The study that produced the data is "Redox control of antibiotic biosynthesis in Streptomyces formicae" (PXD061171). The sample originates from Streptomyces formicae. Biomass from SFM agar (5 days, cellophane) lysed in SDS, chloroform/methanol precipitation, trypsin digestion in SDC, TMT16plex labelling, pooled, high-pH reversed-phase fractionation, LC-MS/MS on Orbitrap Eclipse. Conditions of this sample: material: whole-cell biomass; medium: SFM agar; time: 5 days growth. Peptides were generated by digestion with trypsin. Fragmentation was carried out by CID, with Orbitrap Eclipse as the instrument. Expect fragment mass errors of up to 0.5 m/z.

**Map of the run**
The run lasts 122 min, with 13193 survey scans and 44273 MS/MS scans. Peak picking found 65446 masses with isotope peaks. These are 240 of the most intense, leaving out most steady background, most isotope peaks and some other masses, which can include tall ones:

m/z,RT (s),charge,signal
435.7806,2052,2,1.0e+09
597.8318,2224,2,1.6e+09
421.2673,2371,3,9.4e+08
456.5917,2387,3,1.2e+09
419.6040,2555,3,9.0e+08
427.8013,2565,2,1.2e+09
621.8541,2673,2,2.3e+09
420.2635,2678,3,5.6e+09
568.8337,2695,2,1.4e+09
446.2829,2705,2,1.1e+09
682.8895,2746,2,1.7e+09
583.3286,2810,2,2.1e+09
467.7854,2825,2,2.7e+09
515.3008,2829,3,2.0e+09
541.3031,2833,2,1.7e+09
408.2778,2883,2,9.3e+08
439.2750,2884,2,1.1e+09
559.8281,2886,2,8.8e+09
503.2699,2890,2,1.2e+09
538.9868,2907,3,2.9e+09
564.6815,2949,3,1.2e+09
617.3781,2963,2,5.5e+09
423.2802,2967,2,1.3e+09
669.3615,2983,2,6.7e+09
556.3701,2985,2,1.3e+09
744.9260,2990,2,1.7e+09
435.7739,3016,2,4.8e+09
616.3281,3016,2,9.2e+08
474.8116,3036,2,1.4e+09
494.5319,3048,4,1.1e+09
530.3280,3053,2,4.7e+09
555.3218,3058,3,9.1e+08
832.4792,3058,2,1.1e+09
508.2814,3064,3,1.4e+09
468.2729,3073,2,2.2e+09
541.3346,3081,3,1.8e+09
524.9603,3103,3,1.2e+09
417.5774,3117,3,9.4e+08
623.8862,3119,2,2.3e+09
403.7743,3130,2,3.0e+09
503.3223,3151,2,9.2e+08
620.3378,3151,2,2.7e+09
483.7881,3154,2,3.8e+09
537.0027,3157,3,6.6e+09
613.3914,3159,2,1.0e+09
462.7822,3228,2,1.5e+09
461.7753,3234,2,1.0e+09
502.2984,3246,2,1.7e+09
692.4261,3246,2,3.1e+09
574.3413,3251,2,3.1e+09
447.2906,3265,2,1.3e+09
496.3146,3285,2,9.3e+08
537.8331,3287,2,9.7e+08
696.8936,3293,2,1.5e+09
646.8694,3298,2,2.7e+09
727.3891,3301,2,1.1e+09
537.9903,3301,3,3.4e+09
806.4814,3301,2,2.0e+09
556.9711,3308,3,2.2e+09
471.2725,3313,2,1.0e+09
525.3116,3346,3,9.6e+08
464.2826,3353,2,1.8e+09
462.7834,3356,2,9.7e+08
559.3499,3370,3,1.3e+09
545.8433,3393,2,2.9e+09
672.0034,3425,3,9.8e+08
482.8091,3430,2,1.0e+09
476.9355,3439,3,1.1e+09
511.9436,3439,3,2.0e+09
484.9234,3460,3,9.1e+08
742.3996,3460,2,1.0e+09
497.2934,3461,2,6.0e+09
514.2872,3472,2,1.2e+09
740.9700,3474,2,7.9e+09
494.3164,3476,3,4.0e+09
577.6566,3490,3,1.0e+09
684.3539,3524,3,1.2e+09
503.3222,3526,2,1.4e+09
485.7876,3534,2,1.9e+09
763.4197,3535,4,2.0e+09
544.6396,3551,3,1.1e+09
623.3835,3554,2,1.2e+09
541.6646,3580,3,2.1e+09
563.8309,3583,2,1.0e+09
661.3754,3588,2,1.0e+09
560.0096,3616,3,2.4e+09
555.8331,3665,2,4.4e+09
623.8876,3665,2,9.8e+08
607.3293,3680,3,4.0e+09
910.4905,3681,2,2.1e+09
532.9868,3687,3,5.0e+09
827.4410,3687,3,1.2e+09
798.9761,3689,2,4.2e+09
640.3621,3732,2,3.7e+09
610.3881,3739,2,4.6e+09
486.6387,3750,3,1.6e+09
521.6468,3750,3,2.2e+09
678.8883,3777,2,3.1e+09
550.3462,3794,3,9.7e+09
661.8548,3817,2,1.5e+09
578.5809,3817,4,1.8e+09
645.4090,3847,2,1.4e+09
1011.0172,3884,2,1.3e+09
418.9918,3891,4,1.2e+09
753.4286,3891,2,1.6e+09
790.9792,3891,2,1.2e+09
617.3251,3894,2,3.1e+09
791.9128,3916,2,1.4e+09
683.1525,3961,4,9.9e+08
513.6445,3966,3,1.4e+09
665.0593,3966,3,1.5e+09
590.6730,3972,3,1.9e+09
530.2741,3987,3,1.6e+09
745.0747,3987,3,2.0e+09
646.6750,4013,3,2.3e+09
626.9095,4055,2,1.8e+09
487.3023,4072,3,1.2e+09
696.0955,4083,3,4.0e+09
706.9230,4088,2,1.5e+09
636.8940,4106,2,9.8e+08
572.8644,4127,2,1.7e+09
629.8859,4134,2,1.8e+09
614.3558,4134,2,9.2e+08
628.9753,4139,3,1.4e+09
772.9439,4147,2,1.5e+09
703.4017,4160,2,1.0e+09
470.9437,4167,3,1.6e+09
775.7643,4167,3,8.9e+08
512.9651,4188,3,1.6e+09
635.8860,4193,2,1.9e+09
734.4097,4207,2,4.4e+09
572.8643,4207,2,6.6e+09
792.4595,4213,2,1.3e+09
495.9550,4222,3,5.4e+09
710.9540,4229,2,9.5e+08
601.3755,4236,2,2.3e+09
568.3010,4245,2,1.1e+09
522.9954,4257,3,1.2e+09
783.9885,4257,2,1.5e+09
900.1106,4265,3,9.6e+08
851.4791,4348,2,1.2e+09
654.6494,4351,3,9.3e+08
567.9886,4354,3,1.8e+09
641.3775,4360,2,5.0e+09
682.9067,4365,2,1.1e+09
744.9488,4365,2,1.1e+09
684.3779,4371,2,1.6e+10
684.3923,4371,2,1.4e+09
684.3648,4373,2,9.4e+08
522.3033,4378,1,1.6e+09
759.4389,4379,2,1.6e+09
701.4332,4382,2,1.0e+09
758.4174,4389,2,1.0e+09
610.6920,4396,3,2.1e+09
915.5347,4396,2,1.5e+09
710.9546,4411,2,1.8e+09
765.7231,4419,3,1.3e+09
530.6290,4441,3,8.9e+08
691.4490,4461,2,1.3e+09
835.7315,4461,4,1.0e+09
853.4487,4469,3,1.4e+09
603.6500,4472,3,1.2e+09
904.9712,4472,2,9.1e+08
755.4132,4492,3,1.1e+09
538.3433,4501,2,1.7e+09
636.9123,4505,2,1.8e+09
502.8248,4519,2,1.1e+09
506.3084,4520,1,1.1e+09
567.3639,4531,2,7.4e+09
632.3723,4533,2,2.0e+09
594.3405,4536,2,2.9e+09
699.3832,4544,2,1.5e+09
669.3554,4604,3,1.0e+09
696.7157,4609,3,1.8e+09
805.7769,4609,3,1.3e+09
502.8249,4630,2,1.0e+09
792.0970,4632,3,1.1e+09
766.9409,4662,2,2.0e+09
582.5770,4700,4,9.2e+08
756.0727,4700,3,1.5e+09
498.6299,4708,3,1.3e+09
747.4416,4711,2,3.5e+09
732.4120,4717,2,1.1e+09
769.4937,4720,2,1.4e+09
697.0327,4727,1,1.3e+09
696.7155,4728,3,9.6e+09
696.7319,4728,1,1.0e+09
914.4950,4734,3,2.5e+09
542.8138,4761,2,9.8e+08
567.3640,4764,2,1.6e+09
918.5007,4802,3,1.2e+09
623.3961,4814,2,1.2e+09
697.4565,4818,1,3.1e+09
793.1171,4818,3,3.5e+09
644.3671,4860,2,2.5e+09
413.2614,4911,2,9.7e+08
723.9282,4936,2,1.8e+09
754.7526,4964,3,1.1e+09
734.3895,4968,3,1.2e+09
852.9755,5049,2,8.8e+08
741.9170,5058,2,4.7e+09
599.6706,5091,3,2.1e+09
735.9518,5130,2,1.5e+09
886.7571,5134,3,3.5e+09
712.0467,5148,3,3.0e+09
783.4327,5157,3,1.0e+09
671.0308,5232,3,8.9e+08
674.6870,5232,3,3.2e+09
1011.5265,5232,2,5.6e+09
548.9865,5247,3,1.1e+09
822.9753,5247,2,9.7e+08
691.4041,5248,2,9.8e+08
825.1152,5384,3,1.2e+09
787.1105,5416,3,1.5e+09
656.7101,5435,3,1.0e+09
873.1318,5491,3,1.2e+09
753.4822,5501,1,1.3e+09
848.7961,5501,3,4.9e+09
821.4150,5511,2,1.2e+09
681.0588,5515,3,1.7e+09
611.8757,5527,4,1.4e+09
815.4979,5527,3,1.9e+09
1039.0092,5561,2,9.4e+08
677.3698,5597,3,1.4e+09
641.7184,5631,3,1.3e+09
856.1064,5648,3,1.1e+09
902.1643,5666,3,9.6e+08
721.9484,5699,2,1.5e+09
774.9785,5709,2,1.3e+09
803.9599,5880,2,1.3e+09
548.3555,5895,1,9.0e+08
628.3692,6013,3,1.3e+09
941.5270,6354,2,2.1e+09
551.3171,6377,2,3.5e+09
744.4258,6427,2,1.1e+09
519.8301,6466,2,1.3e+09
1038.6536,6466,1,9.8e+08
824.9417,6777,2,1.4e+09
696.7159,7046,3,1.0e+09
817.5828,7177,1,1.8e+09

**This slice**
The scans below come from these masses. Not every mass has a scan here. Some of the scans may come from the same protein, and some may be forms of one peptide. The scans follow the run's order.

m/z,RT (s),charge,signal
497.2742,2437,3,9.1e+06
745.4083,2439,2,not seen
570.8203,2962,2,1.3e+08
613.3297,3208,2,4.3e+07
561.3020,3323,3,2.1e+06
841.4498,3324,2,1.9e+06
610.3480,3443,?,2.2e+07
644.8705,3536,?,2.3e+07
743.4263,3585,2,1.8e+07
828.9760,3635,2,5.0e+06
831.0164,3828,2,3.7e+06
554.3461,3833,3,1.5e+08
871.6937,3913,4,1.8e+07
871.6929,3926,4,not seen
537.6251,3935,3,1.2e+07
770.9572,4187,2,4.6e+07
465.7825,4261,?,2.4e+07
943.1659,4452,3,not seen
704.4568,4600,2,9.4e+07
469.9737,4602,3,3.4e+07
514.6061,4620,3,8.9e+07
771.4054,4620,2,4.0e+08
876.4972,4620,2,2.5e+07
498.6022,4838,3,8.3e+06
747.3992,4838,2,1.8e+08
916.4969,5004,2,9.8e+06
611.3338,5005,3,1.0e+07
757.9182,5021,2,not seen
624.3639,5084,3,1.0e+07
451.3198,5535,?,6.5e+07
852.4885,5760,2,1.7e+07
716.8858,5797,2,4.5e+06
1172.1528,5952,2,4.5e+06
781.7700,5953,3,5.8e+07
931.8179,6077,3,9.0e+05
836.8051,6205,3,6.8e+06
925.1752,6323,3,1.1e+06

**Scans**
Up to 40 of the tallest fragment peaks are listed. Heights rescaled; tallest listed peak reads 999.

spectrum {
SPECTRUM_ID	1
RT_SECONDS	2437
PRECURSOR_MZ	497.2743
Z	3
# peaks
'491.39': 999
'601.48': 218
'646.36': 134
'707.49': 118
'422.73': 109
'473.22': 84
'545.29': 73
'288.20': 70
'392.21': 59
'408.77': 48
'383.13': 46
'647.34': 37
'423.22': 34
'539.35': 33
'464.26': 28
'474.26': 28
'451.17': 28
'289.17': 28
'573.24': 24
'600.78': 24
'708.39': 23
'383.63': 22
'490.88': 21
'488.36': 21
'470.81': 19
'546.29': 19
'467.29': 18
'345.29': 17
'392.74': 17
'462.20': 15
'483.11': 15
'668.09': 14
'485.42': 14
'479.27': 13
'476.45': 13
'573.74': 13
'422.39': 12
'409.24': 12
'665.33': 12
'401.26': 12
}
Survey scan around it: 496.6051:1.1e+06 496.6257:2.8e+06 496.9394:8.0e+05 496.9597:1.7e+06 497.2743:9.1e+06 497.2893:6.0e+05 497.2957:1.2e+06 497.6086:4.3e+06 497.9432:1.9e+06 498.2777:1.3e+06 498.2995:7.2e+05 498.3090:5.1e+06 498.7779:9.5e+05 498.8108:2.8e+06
Top candidate: [+304.2071]-YAPAHTAEVAR - 0.99
Protein: Aldo-keto reductase (KY5_0368, A0A291Q1L5)
Marked peaks: {"545.29": "y5", "646.36": "y6", "392.21": "y7(2+)", "539.35": "b2", "707.49": "b4", "422.73": "b5(2+)", "473.22": "b6(2+)", "573.24": "b8(2+)", "464.26": "b6-H2O(2+)", "491.39": "precursor-H2O(3+)", "546.29": "y5+i", "647.34": "y6+i", "708.39": "b4+i"}

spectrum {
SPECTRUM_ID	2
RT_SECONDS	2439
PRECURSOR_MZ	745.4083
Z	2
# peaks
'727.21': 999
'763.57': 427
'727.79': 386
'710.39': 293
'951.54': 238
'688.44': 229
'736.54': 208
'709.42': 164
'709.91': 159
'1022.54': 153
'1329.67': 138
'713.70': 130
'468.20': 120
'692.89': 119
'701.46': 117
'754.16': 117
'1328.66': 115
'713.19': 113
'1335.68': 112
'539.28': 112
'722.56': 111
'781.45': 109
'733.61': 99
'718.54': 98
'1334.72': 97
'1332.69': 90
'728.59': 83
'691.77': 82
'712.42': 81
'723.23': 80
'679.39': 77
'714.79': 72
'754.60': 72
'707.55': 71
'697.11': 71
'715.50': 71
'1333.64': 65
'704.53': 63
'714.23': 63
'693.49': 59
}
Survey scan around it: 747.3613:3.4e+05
Top candidate: [+304.2071]-YAPAHTAEVAR - 0.90
Protein: Aldo-keto reductase (KY5_0368, A0A291Q1L5)
Marked peaks: {"951.54": "y9", "1022.54": "y10", "468.20": "b1", "539.28": "b2", "707.55": "b4", "679.39": "a4", "736.54": "precursor-H2O(2+)"}

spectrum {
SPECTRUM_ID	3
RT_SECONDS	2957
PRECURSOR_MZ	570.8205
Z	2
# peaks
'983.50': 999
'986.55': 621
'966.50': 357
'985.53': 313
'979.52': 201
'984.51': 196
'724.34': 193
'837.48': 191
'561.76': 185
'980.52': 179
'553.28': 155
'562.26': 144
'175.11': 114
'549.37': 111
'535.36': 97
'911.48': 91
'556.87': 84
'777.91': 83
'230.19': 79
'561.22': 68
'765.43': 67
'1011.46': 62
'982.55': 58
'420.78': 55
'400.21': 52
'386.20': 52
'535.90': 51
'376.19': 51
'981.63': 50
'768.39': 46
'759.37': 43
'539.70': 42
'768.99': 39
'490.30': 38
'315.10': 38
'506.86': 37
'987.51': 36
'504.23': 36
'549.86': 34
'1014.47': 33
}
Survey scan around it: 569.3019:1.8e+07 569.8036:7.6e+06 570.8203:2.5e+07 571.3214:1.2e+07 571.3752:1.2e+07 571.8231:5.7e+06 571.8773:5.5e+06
Top candidate: [+304.2071]-ANAYLER - 0.98
Protein: Phage integrase family protein (KY5_2584, A0A291Q7M3)
Marked peaks: {"175.11": "y1", "765.43": "y6", "376.19": "b1", "490.30": "b2", "561.22": "b3", "724.34": "b4", "837.48": "b5", "966.50": "b6", "400.21": "y3-NH3", "561.76": "precursor-H2O(2+)"}

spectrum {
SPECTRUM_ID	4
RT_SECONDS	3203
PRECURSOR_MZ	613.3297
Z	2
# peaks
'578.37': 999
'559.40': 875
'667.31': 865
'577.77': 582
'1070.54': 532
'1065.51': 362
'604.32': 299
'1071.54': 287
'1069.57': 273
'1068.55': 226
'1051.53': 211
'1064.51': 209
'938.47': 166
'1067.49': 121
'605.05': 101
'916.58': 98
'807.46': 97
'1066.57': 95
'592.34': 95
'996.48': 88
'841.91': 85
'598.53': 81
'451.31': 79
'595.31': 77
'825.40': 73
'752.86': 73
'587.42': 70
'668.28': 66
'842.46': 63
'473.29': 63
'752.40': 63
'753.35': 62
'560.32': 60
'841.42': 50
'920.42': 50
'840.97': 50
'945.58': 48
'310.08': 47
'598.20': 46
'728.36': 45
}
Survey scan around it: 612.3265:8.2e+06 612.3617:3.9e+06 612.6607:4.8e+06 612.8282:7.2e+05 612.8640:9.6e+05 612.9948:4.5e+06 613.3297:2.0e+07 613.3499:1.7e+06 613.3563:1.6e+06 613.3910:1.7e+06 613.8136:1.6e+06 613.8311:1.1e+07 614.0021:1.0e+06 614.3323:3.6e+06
Top candidate: [+304.2071]-SC[+57.0215]DASLLR - 0.95
Protein: Aldo-keto reductase (KY5_0368, A0A291Q1L5)
Marked peaks: {"559.40": "y5", "667.31": "b3", "825.40": "b5", "938.47": "b6", "1051.53": "b7", "807.46": "b5-H2O", "920.42": "b6-H2O", "604.32": "precursor-H2O(2+)", "560.32": "y5+i", "668.28": "b3+i"}

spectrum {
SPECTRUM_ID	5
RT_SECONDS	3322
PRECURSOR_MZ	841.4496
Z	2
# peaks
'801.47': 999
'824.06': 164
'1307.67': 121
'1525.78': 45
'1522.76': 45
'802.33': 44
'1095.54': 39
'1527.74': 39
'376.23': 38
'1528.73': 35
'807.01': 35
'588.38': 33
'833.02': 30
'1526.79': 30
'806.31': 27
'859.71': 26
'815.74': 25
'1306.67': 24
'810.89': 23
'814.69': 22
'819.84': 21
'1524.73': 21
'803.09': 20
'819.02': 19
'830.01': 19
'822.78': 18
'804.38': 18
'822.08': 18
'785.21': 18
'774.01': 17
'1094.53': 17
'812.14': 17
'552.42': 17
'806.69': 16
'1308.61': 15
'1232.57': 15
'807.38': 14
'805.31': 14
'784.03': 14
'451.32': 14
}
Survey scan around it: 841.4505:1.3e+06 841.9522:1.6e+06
Top candidate: [+304.2071]-APDSEYYTK[+304.2071] - 0.90
Protein: N-Acetyl-D-glucosamine ABC transport system, sugar-binding protein (KY5_5558c, A0A291QGC8)
Marked peaks: {"451.32": "y1", "552.42": "y2", "1306.67": "y8", "376.23": "b1", "588.38": "b3", "804.38": "b5"}

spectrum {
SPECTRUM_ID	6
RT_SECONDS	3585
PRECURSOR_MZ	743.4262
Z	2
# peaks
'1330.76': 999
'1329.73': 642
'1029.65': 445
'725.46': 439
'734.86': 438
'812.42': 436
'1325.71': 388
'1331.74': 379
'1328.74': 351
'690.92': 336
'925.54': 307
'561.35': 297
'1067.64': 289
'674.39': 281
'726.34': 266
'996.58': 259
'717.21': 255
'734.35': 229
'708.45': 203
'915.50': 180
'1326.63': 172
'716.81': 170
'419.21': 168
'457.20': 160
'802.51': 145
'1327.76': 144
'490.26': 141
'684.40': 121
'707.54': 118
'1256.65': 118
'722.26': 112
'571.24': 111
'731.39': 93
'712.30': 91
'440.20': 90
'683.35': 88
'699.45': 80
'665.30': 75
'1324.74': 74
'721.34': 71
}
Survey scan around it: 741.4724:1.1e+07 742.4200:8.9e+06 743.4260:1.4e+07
Top candidate: [+304.2071]-NAALGALNPNAR - 0.99
Protein: Putative nonspecific lipid-transfer protein (KY5_1127, A0A291Q3T1)
Marked peaks: {"457.20": "y4", "571.24": "y5", "684.40": "y6", "812.42": "y8", "925.54": "y9", "996.58": "y10", "1067.64": "y11", "419.21": "b1", "490.26": "b2", "561.35": "b3", "674.39": "b4", "731.39": "b5", "802.51": "b6", "915.50": "b7", "1029.65": "b8", "440.20": "y4-NH3", "734.86": "precursor-H2O(2+)"}

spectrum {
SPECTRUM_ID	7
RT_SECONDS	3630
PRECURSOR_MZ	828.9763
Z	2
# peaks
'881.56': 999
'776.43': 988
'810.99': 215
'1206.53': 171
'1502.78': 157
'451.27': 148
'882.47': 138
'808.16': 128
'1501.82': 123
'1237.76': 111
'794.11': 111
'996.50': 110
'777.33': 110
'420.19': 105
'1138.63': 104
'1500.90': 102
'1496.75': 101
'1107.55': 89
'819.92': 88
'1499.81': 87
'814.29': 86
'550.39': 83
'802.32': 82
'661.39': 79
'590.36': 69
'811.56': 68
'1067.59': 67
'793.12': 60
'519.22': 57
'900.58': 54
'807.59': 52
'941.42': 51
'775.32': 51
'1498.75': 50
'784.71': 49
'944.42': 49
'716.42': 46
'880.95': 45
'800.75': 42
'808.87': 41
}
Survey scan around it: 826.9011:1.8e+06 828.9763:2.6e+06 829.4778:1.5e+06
Top candidate: [+304.2071]-DVAADPAYVK[+304.2071] - 0.99
Protein: N-Acetyl-D-glucosamine ABC transport system, sugar-binding protein (KY5_5558c, A0A291QGC8)
Marked peaks: {"451.27": "y1", "550.39": "y2", "881.56": "y5", "996.50": "y6", "1067.59": "y7", "1138.63": "y8", "1237.76": "y9", "420.19": "b1", "519.22": "b2", "590.36": "b3", "661.39": "b4", "776.43": "b5", "944.42": "b7", "1107.55": "b8", "1206.53": "b9", "819.92": "precursor-H2O(2+)", "777.33": "b5+i", "882.47": "y5+i"}

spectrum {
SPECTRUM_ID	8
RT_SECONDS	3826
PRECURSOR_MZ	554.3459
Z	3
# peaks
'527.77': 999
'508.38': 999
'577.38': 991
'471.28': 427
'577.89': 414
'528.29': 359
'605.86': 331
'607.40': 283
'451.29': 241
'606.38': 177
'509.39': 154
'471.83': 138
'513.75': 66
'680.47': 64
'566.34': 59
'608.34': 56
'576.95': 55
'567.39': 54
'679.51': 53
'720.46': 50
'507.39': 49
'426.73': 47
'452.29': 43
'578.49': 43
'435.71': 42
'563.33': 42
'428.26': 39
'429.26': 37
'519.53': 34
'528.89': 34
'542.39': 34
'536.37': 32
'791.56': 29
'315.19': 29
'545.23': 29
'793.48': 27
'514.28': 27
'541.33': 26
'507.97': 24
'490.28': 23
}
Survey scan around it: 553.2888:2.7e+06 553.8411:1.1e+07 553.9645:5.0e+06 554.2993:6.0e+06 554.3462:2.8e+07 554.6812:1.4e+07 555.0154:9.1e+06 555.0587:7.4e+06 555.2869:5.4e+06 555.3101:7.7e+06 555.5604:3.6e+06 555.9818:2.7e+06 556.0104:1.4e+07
Top candidate: [+304.2071]-HEVTVALVGK[+304.2071] - 0.99
Protein: CTP synthase (pyrG, A0A291Q5H8)
Marked peaks: {"451.29": "y1", "508.38": "y2", "607.40": "y3", "720.46": "y4", "791.56": "y5", "435.71": "b5(2+)", "471.28": "b6(2+)", "527.77": "b7(2+)", "577.38": "b8(2+)", "605.86": "b9(2+)", "452.29": "y1+i", "509.39": "y2+i", "608.34": "y3+i"}

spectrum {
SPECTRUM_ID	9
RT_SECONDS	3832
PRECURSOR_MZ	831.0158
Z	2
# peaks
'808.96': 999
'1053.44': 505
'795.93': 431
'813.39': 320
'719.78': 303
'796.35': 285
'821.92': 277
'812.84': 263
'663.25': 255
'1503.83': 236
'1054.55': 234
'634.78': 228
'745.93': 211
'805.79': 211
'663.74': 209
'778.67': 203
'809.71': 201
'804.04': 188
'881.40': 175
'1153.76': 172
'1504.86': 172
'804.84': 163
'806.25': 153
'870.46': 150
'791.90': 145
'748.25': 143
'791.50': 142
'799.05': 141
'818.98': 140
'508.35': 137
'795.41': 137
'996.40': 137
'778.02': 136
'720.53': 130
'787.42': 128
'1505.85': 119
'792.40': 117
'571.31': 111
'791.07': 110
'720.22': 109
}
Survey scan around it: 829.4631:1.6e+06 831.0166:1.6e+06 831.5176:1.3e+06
The same neutral mass as scan 8, in a different charge state and at about the same time. Shared peaks include scan 8's y2, y4 and y5.
Top candidate: [+304.2071]-HEVTVALVGK[+304.2071] - 0.90
Protein: CTP synthase (pyrG, A0A291Q5H8)
Marked peaks: {"508.35": "y2", "720.53": "y4", "791.50": "y5", "571.31": "b2", "870.46": "b5", "1153.76": "b8", "821.92": "precursor-H2O(2+)"}

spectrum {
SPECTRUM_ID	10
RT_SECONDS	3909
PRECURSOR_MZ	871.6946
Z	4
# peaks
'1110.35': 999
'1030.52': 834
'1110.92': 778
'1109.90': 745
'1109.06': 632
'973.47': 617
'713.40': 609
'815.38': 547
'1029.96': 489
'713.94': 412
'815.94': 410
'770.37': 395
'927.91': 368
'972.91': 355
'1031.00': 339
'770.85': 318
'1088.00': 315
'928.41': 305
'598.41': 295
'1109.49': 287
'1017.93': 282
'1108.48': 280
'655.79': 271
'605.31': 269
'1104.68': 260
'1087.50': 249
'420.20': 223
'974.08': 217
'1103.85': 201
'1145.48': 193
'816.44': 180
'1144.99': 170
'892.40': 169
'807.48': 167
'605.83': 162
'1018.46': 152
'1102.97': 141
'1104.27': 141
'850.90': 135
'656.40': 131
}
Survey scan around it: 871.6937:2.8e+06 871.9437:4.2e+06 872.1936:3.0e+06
Top candidate: [+304.2071]-QGTGK[+304.2071]DDDNPFAPPPEGTPDRPWQPR - 0.90
Protein: Integral membrane protein (KY5_4903c, A0A291QDY7)
Marked peaks: {"420.20": "y6(2+)", "605.31": "y10(2+)", "815.38": "y14(2+)", "850.90": "y15(2+)", "973.47": "y17(2+)", "1029.96": "y18(2+)", "1088.00": "y19(2+)", "1145.48": "y20(2+)", "1017.93": "y25(3+)", "598.41": "b6(2+)", "655.79": "b7(2+)", "713.40": "b8(2+)", "770.37": "b9(2+)", "892.40": "b11(2+)", "927.91": "b12(2+)", "1104.27": "b25(3+)"}

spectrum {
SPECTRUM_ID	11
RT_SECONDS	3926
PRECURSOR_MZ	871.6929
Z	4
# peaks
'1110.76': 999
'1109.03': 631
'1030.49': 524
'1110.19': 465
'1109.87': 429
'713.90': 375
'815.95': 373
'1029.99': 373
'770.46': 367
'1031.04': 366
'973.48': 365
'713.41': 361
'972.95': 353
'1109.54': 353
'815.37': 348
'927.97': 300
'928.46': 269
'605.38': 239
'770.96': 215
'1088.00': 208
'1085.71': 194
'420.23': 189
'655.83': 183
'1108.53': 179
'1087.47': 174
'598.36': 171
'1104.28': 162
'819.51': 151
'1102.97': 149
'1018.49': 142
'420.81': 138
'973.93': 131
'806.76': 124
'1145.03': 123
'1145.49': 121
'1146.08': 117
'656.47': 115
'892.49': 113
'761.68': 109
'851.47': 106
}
The same precursor as scan 10 and at about the same time. The peaks in common include scan 10's b12(2+), b25(3+), y6(2+), y10(2+), y14(2+), y17(2+), y19(2+) and y20(2+).
Top candidate: [+304.2071]-QGTGK[+304.2071]DDDNPFAPPPEGTPDRPWQPR - 0.90
Protein: Integral membrane protein (KY5_4903c, A0A291QDY7)
Marked peaks: {"420.23": "y6(2+)", "605.38": "y10(2+)", "815.37": "y14(2+)", "973.48": "y17(2+)", "1030.49": "y18(2+)", "1088.00": "y19(2+)", "1145.03": "y20(2+)", "598.36": "b6(2+)", "655.83": "b7(2+)", "713.41": "b8(2+)", "770.46": "b9(2+)", "892.49": "b11(2+)", "927.97": "b12(2+)", "1104.28": "b25(3+)"}

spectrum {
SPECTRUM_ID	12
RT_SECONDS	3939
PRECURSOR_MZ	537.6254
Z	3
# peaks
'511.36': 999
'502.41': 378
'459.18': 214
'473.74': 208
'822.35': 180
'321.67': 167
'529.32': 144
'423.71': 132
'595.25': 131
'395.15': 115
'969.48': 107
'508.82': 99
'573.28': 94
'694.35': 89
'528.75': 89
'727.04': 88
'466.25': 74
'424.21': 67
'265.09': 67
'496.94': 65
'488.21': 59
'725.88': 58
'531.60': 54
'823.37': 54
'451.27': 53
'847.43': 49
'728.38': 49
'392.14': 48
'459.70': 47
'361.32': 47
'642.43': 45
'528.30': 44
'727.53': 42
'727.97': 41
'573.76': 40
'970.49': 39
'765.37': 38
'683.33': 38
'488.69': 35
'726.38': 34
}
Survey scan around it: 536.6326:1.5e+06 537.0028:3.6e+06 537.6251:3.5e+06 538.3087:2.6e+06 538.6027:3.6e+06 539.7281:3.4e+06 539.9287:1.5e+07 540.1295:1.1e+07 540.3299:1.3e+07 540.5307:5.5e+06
Top candidate: [+304.2071]-SHLFGAVEGYAR - 0.99
Protein: Collagen alpha 1(I) chain (KY5_5320c, A0A291QFK4)
Marked peaks: {"466.25": "y4", "595.25": "y5", "694.35": "y6", "765.37": "y7", "822.35": "y8", "969.48": "y9", "529.32": "b2", "642.43": "b3", "321.67": "b3(2+)", "395.15": "b4(2+)", "423.71": "b5(2+)", "459.18": "b6(2+)", "508.82": "b7(2+)", "573.28": "b8(2+)", "683.33": "b10(2+)", "511.36": "b2-H2O", "823.37": "y8+i", "970.49": "y9+i"}

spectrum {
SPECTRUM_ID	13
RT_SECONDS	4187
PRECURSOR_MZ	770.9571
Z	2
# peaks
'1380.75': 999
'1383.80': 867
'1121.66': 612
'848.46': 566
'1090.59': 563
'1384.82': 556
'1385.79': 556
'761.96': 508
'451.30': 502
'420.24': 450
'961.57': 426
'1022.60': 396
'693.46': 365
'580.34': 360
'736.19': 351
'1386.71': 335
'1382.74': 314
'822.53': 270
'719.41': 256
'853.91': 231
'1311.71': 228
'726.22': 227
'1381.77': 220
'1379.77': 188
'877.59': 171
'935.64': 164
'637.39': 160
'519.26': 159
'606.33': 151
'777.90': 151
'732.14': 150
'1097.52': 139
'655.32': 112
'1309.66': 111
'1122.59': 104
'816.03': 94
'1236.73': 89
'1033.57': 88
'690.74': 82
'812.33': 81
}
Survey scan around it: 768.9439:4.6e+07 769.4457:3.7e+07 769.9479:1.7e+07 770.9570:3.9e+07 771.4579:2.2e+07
Top candidate: [+304.2071]-DVSLEIEK[+304.2071] - 0.99
Protein: Cell division ATP-binding protein FtsE (ftsE, A0A291Q9H3)
Marked peaks: {"451.30": "y1", "580.34": "y2", "693.46": "y3", "822.53": "y4", "935.64": "y5", "1022.60": "y6", "1121.66": "y7", "420.24": "b1", "519.26": "b2", "606.33": "b3", "719.41": "b4", "848.46": "b5", "961.57": "b6", "1090.59": "b7", "761.96": "precursor-H2O(2+)", "1122.59": "y7+i"}

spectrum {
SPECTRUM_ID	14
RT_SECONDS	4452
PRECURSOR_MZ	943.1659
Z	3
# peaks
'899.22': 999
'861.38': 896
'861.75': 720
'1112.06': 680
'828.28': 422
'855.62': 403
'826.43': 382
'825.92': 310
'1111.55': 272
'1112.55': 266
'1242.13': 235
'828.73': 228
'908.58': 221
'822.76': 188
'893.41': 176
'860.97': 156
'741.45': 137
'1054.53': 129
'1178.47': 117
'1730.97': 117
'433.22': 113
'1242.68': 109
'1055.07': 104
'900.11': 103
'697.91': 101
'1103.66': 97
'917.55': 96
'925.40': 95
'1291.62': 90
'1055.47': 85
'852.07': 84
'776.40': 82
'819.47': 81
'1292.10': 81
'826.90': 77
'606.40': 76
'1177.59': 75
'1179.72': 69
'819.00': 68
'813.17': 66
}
Top candidate: [+304.2071]-GAK[+304.2071]PTSGWSAVGGQTNNPYVLD - 0.90
Protein: N-carbamoylputrescine amidase (KY5_6137c, A0A291QI86)
Marked peaks: {"606.40": "y5", "1177.59": "y11", "433.22": "b2", "697.91": "b8(2+)", "776.40": "b10(2+)", "826.43": "b11(2+)", "1054.53": "b16(2+)", "1112.06": "b17(2+)", "1242.13": "b19(2+)", "1291.62": "b20(2+)", "917.55": "y8-H2O", "1179.72": "a7"}

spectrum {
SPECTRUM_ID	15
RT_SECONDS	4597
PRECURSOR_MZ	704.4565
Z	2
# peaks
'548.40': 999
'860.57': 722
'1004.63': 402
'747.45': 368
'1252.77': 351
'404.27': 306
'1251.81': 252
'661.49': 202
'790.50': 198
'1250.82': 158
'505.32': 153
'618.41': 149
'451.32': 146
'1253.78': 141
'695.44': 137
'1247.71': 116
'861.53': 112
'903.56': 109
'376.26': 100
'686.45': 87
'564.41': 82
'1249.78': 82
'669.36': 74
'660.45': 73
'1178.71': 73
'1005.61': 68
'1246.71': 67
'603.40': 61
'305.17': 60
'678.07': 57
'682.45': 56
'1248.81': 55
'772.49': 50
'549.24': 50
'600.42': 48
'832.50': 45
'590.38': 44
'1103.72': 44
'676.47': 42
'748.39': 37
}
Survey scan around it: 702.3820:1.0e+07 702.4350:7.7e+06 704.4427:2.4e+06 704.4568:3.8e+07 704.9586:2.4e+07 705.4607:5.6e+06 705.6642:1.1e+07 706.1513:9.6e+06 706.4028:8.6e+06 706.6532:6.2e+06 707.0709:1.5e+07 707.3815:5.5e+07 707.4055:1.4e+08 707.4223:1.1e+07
Top candidate: [+304.2071]-VTIEIPK[+304.2071] - 0.99
Protein: Inorganic pyrophosphatase (ppa, A0ABY3WD95)
Marked peaks: {"451.32": "y1", "548.40": "y2", "661.49": "y3", "790.50": "y4", "903.56": "y5", "1004.63": "y6", "404.27": "b1", "505.32": "b2", "618.41": "b3", "747.45": "b4", "860.57": "b5", "772.49": "y4-H2O", "600.42": "b3-H2O", "376.26": "a1", "590.38": "a3", "832.50": "a5", "695.44": "precursor-H2O(2+)", "549.24": "y2+i", "748.39": "b4+i", "861.53": "b5+i", "1005.61": "y6+i"}

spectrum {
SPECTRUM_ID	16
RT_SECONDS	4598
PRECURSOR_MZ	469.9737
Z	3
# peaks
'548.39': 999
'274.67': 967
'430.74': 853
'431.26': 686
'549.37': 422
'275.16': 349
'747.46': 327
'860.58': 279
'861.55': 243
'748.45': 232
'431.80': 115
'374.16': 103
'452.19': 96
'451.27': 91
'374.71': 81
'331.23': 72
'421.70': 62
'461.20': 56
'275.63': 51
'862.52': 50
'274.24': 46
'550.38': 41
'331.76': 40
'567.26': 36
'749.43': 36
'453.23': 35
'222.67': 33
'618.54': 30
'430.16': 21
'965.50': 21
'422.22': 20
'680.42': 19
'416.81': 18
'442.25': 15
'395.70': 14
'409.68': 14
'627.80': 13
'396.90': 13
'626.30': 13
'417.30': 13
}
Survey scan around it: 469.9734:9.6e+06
Same neutral mass as scan 15, in a different charge state and at about the same time. Shared peaks include that scan's b3, b4, b5, y1 and y2.
Top candidate: [+304.2071]-VTIEIPK[+304.2071] - 0.99
Protein: Inorganic pyrophosphatase (ppa, A0ABY3WD95)
Marked peaks: {"451.27": "y1", "548.39": "y2", "274.67": "y2(2+)", "331.23": "y3(2+)", "452.19": "y5(2+)", "618.54": "b3", "747.46": "b4", "374.16": "b4(2+)", "860.58": "b5", "430.74": "b5(2+)", "421.70": "b5-H2O(2+)", "549.37": "y2+i"}

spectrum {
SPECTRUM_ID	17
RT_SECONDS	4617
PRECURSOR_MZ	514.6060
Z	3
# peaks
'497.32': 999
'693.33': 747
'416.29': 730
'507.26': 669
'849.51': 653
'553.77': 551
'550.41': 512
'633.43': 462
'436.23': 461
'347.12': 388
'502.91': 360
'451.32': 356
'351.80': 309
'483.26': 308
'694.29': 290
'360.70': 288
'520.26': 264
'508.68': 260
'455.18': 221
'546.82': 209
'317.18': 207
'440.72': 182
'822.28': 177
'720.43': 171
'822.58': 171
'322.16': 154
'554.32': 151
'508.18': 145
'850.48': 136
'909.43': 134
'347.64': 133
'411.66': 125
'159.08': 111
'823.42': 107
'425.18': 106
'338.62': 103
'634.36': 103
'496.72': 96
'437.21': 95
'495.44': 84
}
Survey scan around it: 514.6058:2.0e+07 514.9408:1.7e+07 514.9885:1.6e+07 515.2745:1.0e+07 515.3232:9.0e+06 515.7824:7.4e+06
Top candidate: [+304.2071]-TNLSEWANFR - 0.99
Protein: N-carbamoylputrescine amidase (KY5_6137c, A0A291QI86)
Marked peaks: {"322.16": "y2", "436.23": "y3", "507.26": "y4", "693.33": "y5", "347.12": "y5(2+)", "822.28": "y6", "411.66": "y6(2+)", "909.43": "y7", "455.18": "y7(2+)", "520.26": "b2", "633.43": "b3", "317.18": "b3(2+)", "720.43": "b4", "360.70": "b4(2+)", "849.51": "b5", "425.18": "b5(2+)", "553.77": "b7(2+)", "416.29": "b5-H2O(2+)", "508.68": "precursor-H2O(3+)", "159.08": "Imm-W", "437.21": "y3+i", "508.18": "y4+i", "634.36": "b3+i", "694.29": "y5+i", "850.48": "b5+i"}

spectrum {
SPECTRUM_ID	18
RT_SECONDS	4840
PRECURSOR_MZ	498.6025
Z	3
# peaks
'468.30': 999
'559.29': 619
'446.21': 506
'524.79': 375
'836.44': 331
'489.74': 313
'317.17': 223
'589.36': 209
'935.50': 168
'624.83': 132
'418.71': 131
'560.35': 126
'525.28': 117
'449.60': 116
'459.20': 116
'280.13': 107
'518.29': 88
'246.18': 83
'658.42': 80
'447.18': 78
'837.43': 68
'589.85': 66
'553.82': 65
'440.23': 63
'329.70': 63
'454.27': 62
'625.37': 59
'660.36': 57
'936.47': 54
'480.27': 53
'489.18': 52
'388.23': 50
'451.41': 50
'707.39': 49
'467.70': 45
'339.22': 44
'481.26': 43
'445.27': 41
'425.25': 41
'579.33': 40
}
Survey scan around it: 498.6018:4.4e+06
Top candidate: [+304.2071]-TWDEVLEAAR - 0.99
Protein: N-Acetyl-D-glucosamine ABC transport system, sugar-binding protein (KY5_5558c, A0A291QGC8)
Marked peaks: {"246.18": "y2", "317.17": "y3", "446.21": "y4", "559.29": "y5", "280.13": "y5(2+)", "658.42": "y6", "329.70": "y6(2+)", "707.39": "b3", "836.44": "b4", "418.71": "b4(2+)", "935.50": "b5", "468.30": "b5(2+)", "524.79": "b6(2+)", "589.36": "b7(2+)", "624.83": "b8(2+)", "660.36": "b9(2+)", "459.20": "b5-H2O(2+)", "447.18": "y4+i", "560.35": "y5+i", "837.43": "b4+i", "936.47": "b5+i"}

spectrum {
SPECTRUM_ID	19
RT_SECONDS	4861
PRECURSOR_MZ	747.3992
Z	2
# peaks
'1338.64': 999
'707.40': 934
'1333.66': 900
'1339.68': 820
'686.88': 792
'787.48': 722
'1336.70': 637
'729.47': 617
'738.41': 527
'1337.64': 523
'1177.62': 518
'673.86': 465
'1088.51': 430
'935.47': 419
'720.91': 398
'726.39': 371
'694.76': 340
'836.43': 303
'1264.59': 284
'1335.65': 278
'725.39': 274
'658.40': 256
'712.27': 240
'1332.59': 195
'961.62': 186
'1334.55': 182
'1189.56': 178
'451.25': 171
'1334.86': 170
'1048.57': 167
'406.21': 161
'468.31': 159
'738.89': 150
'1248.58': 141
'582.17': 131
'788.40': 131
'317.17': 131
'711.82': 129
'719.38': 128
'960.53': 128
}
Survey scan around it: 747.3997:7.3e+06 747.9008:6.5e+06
The same neutral mass as scan 18, at another charge and at about the same time. Shared peaks include that scan's b3, b4, b5, y3 and y6.
Top candidate: [+304.2071]-TWDEVLEAAR - 0.99
Protein: N-Acetyl-D-glucosamine ABC transport system, sugar-binding protein (KY5_5558c, A0A291QGC8)
Marked peaks: {"317.17": "y3", "658.40": "y6", "787.48": "y7", "1088.51": "y9", "406.21": "b1", "707.40": "b3", "836.43": "b4", "935.47": "b5", "1048.57": "b6", "1177.62": "b7", "1248.58": "b8", "738.41": "precursor-H2O(2+)", "788.40": "y7+i"}

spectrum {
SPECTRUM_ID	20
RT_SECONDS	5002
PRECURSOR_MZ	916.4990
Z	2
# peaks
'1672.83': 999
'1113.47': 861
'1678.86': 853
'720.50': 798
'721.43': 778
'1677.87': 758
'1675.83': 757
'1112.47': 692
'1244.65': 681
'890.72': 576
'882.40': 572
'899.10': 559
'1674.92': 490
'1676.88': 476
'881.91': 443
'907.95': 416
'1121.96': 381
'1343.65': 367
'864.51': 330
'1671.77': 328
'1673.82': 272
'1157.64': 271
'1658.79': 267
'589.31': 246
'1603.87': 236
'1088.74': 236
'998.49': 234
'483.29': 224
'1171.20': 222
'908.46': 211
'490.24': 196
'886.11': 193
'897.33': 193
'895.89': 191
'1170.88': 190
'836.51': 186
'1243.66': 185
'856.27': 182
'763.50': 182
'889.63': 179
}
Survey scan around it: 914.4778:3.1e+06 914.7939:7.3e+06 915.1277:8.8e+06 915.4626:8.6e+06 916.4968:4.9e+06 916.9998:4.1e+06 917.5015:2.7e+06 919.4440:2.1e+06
Top candidate: [+304.2071]-GQVSSAYDLTLFAR - 0.90
Protein: D-alanyl-D-alanine carboxypeptidase (KY5_4949c, A0A291QEN1)
Marked peaks: {"720.50": "y6", "998.49": "y8", "1243.66": "y11", "490.24": "b2", "589.31": "b3", "763.50": "b5", "1112.47": "b8", "908.46": "precursor-NH3(2+)"}

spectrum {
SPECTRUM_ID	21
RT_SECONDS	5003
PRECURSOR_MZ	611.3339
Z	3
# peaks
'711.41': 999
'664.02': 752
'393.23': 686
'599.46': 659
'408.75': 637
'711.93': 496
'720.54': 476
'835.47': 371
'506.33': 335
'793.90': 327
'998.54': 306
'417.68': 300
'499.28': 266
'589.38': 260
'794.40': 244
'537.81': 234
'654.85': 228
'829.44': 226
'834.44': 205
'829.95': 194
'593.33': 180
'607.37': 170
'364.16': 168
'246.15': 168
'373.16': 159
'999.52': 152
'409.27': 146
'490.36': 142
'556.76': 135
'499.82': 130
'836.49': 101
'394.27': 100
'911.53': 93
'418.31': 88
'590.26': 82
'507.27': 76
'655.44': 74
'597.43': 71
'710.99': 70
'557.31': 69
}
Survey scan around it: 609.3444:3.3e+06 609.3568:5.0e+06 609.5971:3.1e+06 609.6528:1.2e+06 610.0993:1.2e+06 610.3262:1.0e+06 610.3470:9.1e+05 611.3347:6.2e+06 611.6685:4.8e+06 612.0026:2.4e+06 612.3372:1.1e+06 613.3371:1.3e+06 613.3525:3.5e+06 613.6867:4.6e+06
Top candidate: [+304.2071]-GQVSSAYDLTLFAR - 0.99
Protein: D-alanyl-D-alanine carboxypeptidase (KY5_4949c, A0A291QEN1)
Marked peaks: {"246.15": "y2", "393.23": "y3", "506.33": "y4", "607.37": "y5", "835.47": "y7", "418.31": "y7(2+)", "998.54": "y8", "589.38": "b3", "834.44": "b6", "499.28": "b7(2+)", "556.76": "b8(2+)", "664.02": "b10(2+)", "793.90": "b12(2+)", "829.44": "b13(2+)", "654.85": "b10-H2O(2+)", "711.41": "b11-H2O(2+)", "490.36": "b2 or b7-H2O(2+)", "720.54": "y6 or b11(2+)", "394.27": "y3+i", "507.27": "y4+i", "590.26": "b3+i", "836.49": "y7+i", "999.52": "y8+i"}

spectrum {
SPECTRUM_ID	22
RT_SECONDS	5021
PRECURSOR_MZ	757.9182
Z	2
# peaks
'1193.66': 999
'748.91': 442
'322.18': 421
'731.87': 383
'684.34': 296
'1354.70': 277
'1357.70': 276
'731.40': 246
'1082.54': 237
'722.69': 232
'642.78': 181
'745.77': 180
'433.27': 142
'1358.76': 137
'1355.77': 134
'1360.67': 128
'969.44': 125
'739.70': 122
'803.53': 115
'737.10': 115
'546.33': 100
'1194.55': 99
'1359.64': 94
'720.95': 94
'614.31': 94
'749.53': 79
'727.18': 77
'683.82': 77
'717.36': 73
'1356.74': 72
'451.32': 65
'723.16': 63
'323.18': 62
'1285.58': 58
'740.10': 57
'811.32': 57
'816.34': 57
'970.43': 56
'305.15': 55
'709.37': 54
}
Top candidate: [+304.2071]-QLGTVFQDFR - 0.99
Protein: Cell division ATP-binding protein FtsE (ftsE, A0A291Q9H3)
Marked peaks: {"322.18": "y2", "811.32": "y6", "969.44": "y8", "1082.54": "y9", "433.27": "b1", "546.33": "b2", "803.53": "b5", "1193.66": "b8", "305.15": "y2-NH3", "748.91": "precursor-H2O(2+)", "970.43": "y8+i", "1194.55": "b8+i"}

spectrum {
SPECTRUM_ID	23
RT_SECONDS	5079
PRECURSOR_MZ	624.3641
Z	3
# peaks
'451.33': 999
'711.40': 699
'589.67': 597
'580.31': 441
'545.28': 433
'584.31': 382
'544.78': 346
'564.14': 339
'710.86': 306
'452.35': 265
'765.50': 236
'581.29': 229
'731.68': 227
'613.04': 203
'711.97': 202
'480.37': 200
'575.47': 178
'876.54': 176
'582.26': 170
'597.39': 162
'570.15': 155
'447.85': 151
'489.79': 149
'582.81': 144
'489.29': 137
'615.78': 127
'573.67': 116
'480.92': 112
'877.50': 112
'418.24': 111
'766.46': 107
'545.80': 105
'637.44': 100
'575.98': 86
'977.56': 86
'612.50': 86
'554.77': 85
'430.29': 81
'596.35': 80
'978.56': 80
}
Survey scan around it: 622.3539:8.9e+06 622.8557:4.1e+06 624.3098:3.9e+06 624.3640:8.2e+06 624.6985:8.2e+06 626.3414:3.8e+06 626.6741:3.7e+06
Top candidate: [+304.2071]-LPFTLTEGQEK[+304.2071] - 0.99
Protein: Probable DNA 3'-5' helicase RecG (KY5_5747, A0A291QH50)
Marked peaks: {"451.33": "y1", "580.31": "y2", "765.50": "y4", "447.85": "y5(2+)", "554.77": "y7(2+)", "418.24": "b1", "876.54": "b5", "977.56": "b6", "710.86": "b10(2+)", "544.78": "b7-H2O(2+)", "489.29": "b6(2+) or y6-H2O(2+)", "452.35": "y1+i", "766.46": "y4+i", "877.50": "b5+i"}

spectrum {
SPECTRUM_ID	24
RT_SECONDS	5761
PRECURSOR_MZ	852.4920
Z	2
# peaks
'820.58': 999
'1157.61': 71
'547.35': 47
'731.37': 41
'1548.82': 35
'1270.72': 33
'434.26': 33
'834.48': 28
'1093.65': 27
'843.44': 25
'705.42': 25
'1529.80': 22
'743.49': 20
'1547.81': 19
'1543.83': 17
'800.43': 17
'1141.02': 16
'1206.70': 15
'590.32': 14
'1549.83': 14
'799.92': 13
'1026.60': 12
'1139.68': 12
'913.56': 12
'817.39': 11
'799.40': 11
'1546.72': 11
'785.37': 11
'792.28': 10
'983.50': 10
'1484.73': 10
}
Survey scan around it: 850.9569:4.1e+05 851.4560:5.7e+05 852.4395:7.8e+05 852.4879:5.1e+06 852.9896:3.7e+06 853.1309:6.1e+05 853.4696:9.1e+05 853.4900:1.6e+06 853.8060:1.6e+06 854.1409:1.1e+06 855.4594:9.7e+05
Top candidate: [+304.2071]-ELPVGLLLM[+15.9949]AGDR - 0.90
Protein: N-carbamoylputrescine amidase (KY5_6137c, A0A291QI86)
Marked peaks: {"1157.61": "y11", "1270.72": "y12", "434.26": "b1", "547.35": "b2", "743.49": "b4", "800.43": "b5", "913.56": "b6", "1026.60": "b7", "1529.80": "b12", "843.44": "precursor-H2O(2+)"}

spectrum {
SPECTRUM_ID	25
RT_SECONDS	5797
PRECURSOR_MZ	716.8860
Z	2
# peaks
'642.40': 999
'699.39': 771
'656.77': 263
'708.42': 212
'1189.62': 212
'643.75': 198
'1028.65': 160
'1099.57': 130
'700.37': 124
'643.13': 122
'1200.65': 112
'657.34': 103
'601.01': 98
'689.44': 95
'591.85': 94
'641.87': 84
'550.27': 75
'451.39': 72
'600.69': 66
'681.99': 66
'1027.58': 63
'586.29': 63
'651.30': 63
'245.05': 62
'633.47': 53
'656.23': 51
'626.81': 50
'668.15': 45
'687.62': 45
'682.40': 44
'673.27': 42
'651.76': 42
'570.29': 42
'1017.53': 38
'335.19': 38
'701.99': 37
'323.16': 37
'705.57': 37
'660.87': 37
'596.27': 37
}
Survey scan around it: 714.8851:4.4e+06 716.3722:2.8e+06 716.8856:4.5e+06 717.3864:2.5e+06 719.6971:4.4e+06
Top candidate: [+304.2071]-FFTDLVATTN - 0.55
Protein: N-Acetyl-D-glucosamine ABC transport system, sugar-binding protein (KY5_5558c, A0A291QGC8), if the peptide is right
Marked peaks: {"335.19": "y3", "1027.58": "b6", "682.40": "b3-H2O"}

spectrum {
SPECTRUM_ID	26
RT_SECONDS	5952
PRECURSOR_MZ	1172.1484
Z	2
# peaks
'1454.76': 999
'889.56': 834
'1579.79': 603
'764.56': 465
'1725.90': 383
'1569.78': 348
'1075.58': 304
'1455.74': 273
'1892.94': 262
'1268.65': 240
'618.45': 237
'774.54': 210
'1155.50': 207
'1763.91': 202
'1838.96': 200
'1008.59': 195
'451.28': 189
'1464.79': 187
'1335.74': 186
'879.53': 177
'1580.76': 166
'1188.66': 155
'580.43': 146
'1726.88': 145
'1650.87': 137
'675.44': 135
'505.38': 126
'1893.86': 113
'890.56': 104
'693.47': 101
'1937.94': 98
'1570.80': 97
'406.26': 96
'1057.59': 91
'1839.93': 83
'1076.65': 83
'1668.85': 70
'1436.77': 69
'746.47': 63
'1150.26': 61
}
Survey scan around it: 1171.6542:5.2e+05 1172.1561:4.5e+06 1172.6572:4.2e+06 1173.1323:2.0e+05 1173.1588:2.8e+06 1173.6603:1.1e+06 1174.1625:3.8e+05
Top candidate: [+304.2071]-TVLGVDGELFEDALEK[+304.2071] - 0.99
Protein: Pyruvate, phosphate dikinase (KY5_2558, A0A291Q7S1)
Marked peaks: {"451.28": "y1", "580.43": "y2", "693.47": "y3", "764.56": "y4", "879.53": "y5", "1008.59": "y6", "1155.50": "y7", "1268.65": "y8", "1454.76": "y10", "1569.78": "y11", "1668.85": "y12", "1725.90": "y13", "1838.96": "y14", "1937.94": "y15", "406.26": "b1", "505.38": "b2", "618.45": "b3", "675.44": "b4", "774.54": "b5", "889.56": "b6", "1075.58": "b8", "1188.66": "b9", "1335.74": "b10", "1464.79": "b11", "1579.79": "b12", "1650.87": "b13", "1763.91": "b14", "1892.94": "b15", "1057.59": "b8-H2O", "890.56": "b6+i", "1076.65": "b8+i", "1455.74": "y10+i", "1570.80": "y11+i", "1580.76": "b12+i", "1726.88": "y13+i", "1839.93": "y14+i", "1893.86": "b15+i"}

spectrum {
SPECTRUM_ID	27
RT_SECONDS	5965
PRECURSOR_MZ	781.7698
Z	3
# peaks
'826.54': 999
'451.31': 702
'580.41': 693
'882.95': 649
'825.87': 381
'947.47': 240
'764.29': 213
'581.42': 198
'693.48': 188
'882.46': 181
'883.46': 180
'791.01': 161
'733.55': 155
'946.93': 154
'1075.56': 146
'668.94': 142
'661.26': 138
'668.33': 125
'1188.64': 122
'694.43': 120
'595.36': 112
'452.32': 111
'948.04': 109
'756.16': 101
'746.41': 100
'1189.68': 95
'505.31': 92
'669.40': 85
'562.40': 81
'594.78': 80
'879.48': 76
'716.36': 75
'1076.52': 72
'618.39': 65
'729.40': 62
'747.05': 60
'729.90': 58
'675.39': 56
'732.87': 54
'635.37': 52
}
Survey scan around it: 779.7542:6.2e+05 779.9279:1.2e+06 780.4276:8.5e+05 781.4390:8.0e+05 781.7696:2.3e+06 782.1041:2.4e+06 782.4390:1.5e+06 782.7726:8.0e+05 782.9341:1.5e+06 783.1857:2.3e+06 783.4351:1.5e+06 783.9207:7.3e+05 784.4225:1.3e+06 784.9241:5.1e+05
Same neutral mass as scan 26, at another charge and at about the same time. The peaks in common include scan 26's b2, b3, b8, b9, y1, y2, y3 and y5.
Top candidate: [+304.2071]-TVLGVDGELFEDALEK[+304.2071] - 0.99
Protein: Pyruvate, phosphate dikinase (KY5_2558, A0A291Q7S1)
Marked peaks: {"451.31": "y1", "580.41": "y2", "693.48": "y3", "879.48": "y5", "505.31": "b2", "618.39": "b3", "1075.56": "b8", "1188.64": "b9", "594.78": "b9(2+)", "668.33": "b10(2+)", "732.87": "b11(2+)", "825.87": "b13(2+)", "882.95": "b14(2+)", "947.47": "b15(2+)", "562.40": "y2-H2O", "746.41": "y4-H2O or a5", "452.32": "y1+i", "581.42": "y2+i", "1076.52": "b8+i", "1189.68": "b9+i"}

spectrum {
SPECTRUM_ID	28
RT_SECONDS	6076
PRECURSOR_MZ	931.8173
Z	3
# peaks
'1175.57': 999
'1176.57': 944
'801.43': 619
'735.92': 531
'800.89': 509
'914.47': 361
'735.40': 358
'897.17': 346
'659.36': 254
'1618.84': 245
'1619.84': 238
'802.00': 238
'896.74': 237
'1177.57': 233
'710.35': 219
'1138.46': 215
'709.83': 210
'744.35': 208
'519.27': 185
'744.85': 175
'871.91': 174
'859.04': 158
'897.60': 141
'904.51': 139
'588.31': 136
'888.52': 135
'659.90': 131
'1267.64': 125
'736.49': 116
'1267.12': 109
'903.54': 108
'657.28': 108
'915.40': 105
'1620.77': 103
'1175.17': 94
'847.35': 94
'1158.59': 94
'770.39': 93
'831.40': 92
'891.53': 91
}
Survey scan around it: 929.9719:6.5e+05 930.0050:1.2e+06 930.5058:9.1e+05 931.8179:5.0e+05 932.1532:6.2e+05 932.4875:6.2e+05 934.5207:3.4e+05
Top candidate: [+304.2071]-LADLWLDDATSLPSGSGTAVAWSR - 0.60
Protein: Collagen alpha 1(I) chain (KY5_5320c, A0A291QFK4), if the peptide is right
Marked peaks: {"519.27": "y4", "847.35": "y8", "1175.57": "y12", "588.31": "y12(2+)", "903.54": "b5", "659.36": "b9(2+)", "1618.84": "b12", "1138.46": "b20(2+)", "1267.12": "b22(2+)", "1158.59": "y12-NH3", "800.89": "b12-H2O(2+)", "1619.84": "b12+i"}

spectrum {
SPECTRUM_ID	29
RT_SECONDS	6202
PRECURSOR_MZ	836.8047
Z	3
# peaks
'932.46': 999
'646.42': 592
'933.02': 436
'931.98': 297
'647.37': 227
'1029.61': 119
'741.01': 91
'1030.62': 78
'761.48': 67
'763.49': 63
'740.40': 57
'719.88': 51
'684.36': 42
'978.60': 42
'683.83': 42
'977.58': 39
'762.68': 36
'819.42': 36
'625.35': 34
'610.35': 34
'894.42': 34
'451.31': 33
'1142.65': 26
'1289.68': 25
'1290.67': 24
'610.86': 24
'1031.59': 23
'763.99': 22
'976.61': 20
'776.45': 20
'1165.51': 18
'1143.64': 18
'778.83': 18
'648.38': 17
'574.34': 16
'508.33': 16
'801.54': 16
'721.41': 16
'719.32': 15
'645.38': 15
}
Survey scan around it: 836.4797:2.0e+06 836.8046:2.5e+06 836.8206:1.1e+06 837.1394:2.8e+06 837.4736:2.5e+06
Top candidate: [+304.2071]-LLDPPLHEFLPDITELSVR - 0.90
Protein: Pyruvate, phosphate dikinase (KY5_2558, A0A291Q7S1)
Marked peaks: {"932.46": "y8", "1029.61": "y9", "1142.65": "y10", "1289.68": "y11", "931.98": "y16(2+)", "646.42": "b3", "610.35": "b8(2+)", "684.36": "b9(2+)", "740.40": "b10(2+)", "647.37": "b3+i", "1030.62": "y9+i", "1143.64": "y10+i", "1290.67": "y11+i"}

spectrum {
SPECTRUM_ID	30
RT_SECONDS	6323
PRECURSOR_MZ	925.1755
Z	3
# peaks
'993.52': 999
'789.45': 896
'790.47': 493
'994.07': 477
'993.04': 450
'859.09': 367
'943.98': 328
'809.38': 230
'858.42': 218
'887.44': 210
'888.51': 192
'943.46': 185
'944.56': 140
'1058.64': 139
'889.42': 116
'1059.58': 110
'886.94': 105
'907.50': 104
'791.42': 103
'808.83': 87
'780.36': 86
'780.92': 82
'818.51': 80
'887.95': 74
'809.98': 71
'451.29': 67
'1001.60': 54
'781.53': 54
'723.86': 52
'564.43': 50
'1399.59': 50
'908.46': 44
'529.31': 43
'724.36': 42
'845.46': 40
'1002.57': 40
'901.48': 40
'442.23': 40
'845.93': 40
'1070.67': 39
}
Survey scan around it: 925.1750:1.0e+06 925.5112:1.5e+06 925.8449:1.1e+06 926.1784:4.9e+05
Top candidate: [+304.2071]-DVEAVTPVMAELGVGLVPYSPLGR - 0.90
Protein: Aldo-keto reductase (KY5_0368, A0A291Q1L5)
Marked peaks: {"442.23": "y4", "529.31": "y5", "789.45": "y7", "1001.60": "y9", "1058.64": "y10", "818.51": "b5", "780.36": "b12(2+)", "809.38": "b13(2+)", "858.42": "b14(2+)", "887.44": "b15(2+)", "943.98": "b16(2+)", "993.52": "b17(2+)", "901.48": "b6-H2O", "790.47": "y7+i", "1002.57": "y9+i", "1059.58": "y10+i"}

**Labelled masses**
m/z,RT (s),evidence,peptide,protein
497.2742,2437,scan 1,[+304.2071]-YAPAHTAEVAR,Aldo-keto reductase (A0A291Q1L5)
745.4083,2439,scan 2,[+304.2071]-YAPAHTAEVAR,Aldo-keto reductase (A0A291Q1L5)
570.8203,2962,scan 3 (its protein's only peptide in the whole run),[+304.2071]-ANAYLER,Phage integrase family protein (A0A291Q7M3) (rests on one peptide)
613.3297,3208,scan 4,[+304.2071]-SC[+57.0215]DASLLR,Aldo-keto reductase (A0A291Q1L5)
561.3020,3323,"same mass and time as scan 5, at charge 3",[+304.2071]-APDSEYYTK[+304.2071],"N-Acetyl-D-glucosamine ABC transport system, sugar-binding protein (A0A291QGC8)"
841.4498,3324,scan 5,[+304.2071]-APDSEYYTK[+304.2071],"N-Acetyl-D-glucosamine ABC transport system, sugar-binding protein (A0A291QGC8)"
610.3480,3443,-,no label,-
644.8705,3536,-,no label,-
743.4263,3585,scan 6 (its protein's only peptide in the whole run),[+304.2071]-NAALGALNPNAR,Putative nonspecific lipid-transfer protein (A0A291Q3T1) (rests on one peptide)
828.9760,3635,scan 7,[+304.2071]-DVAADPAYVK[+304.2071],"N-Acetyl-D-glucosamine ABC transport system, sugar-binding protein (A0A291QGC8)"
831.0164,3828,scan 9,[+304.2071]-HEVTVALVGK[+304.2071],pyrG
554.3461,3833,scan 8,[+304.2071]-HEVTVALVGK[+304.2071],pyrG
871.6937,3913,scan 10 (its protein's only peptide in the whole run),[+304.2071]-QGTGK[+304.2071]DDDNPFAPPPEGTPDRPWQPR,Integral membrane protein (A0A291QDY7) (rests on one peptide)
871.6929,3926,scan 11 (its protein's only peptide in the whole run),[+304.2071]-QGTGK[+304.2071]DDDNPFAPPPEGTPDRPWQPR,Integral membrane protein (A0A291QDY7) (rests on one peptide)
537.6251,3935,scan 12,[+304.2071]-SHLFGAVEGYAR,Collagen alpha 1(I) chain (A0A291QFK4)
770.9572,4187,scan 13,[+304.2071]-DVSLEIEK[+304.2071],ftsE
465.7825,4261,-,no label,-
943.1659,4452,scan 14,[+304.2071]-GAK[+304.2071]PTSGWSAVGGQTNNPYVLD,N-carbamoylputrescine amidase (A0A291QI86)
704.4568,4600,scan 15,[+304.2071]-VTIEIPK[+304.2071],ppa
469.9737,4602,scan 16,[+304.2071]-VTIEIPK[+304.2071],ppa
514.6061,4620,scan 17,[+304.2071]-TNLSEWANFR,N-carbamoylputrescine amidase (A0A291QI86)
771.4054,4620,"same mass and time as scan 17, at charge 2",[+304.2071]-TNLSEWANFR,N-carbamoylputrescine amidase (A0A291QI86)
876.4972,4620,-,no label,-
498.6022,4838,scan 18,[+304.2071]-TWDEVLEAAR,"N-Acetyl-D-glucosamine ABC transport system, sugar-binding protein (A0A291QGC8)"
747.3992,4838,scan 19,[+304.2071]-TWDEVLEAAR,"N-Acetyl-D-glucosamine ABC transport system, sugar-binding protein (A0A291QGC8)"
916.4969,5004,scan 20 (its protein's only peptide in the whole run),[+304.2071]-GQVSSAYDLTLFAR,D-alanyl-D-alanine carboxypeptidase (A0A291QEN1) (rests on one peptide)
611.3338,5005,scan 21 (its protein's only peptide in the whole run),[+304.2071]-GQVSSAYDLTLFAR,D-alanyl-D-alanine carboxypeptidase (A0A291QEN1) (rests on one peptide)
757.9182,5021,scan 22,[+304.2071]-QLGTVFQDFR,ftsE
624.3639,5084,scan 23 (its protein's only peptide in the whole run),[+304.2071]-LPFTLTEGQEK[+304.2071],Probable DNA 3'-5' helicase RecG (A0A291QH50) (rests on one peptide)
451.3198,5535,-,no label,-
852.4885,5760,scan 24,[+304.2071]-ELPVGLLLM[+15.9949]AGDR,N-carbamoylputrescine amidase (A0A291QI86)
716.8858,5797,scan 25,[+304.2071]-FFTDLVATTN (uncertain),"N-Acetyl-D-glucosamine ABC transport system, sugar-binding protein (A0A291QGC8), if the peptide is right"
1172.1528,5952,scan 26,[+304.2071]-TVLGVDGELFEDALEK[+304.2071],"Pyruvate, phosphate dikinase (A0A291Q7S1)"
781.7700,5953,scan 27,[+304.2071]-TVLGVDGELFEDALEK[+304.2071],"Pyruvate, phosphate dikinase (A0A291Q7S1)"
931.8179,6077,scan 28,[+304.2071]-LADLWLDDATSLPSGSGTAVAWSR (uncertain),"Collagen alpha 1(I) chain (A0A291QFK4), if the peptide is right"
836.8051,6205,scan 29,[+304.2071]-LLDPPLHEFLPDITELSVR,"Pyruvate, phosphate dikinase (A0A291Q7S1)"
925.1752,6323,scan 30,[+304.2071]-DVEAVTPVMAELGVGLVPYSPLGR,Aldo-keto reductase (A0A291Q1L5)

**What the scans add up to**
- Scans 1, 2, 4 and 30: 3 peptides of Aldo-keto reductase (KY5_0368, A0A291Q1L5). These scans cover residues 106-113, 184-207 and 319-329 of its 330 residues.
- Scans 5, 7, 18 and 19: 3 peptides of N-Acetyl-D-glucosamine ABC transport system, sugar-binding protein (KY5_5558c, A0A291QGC8). These scans cover residues 77-85, 179-188 and 377-386 of its 453 residues. Scan 25 may belong here too.
- Scans 13 and 22: 2 peptides of Cell division ATP-binding protein FtsE (ftsE, A0A291Q9H3). These scans cover residues 21-28 and 81-90 of its 229 residues.
- Scans 14, 17 and 24: 3 peptides of N-carbamoylputrescine amidase (KY5_6137c, A0A291QI86). These scans cover residues 107-138 and 419-431 of its 464 residues.
- Scans 26, 27 and 29: 2 peptides of Pyruvate, phosphate dikinase (KY5_2558, A0A291Q7S1). These scans cover residues 156-171 and 645-663 of its 911 residues.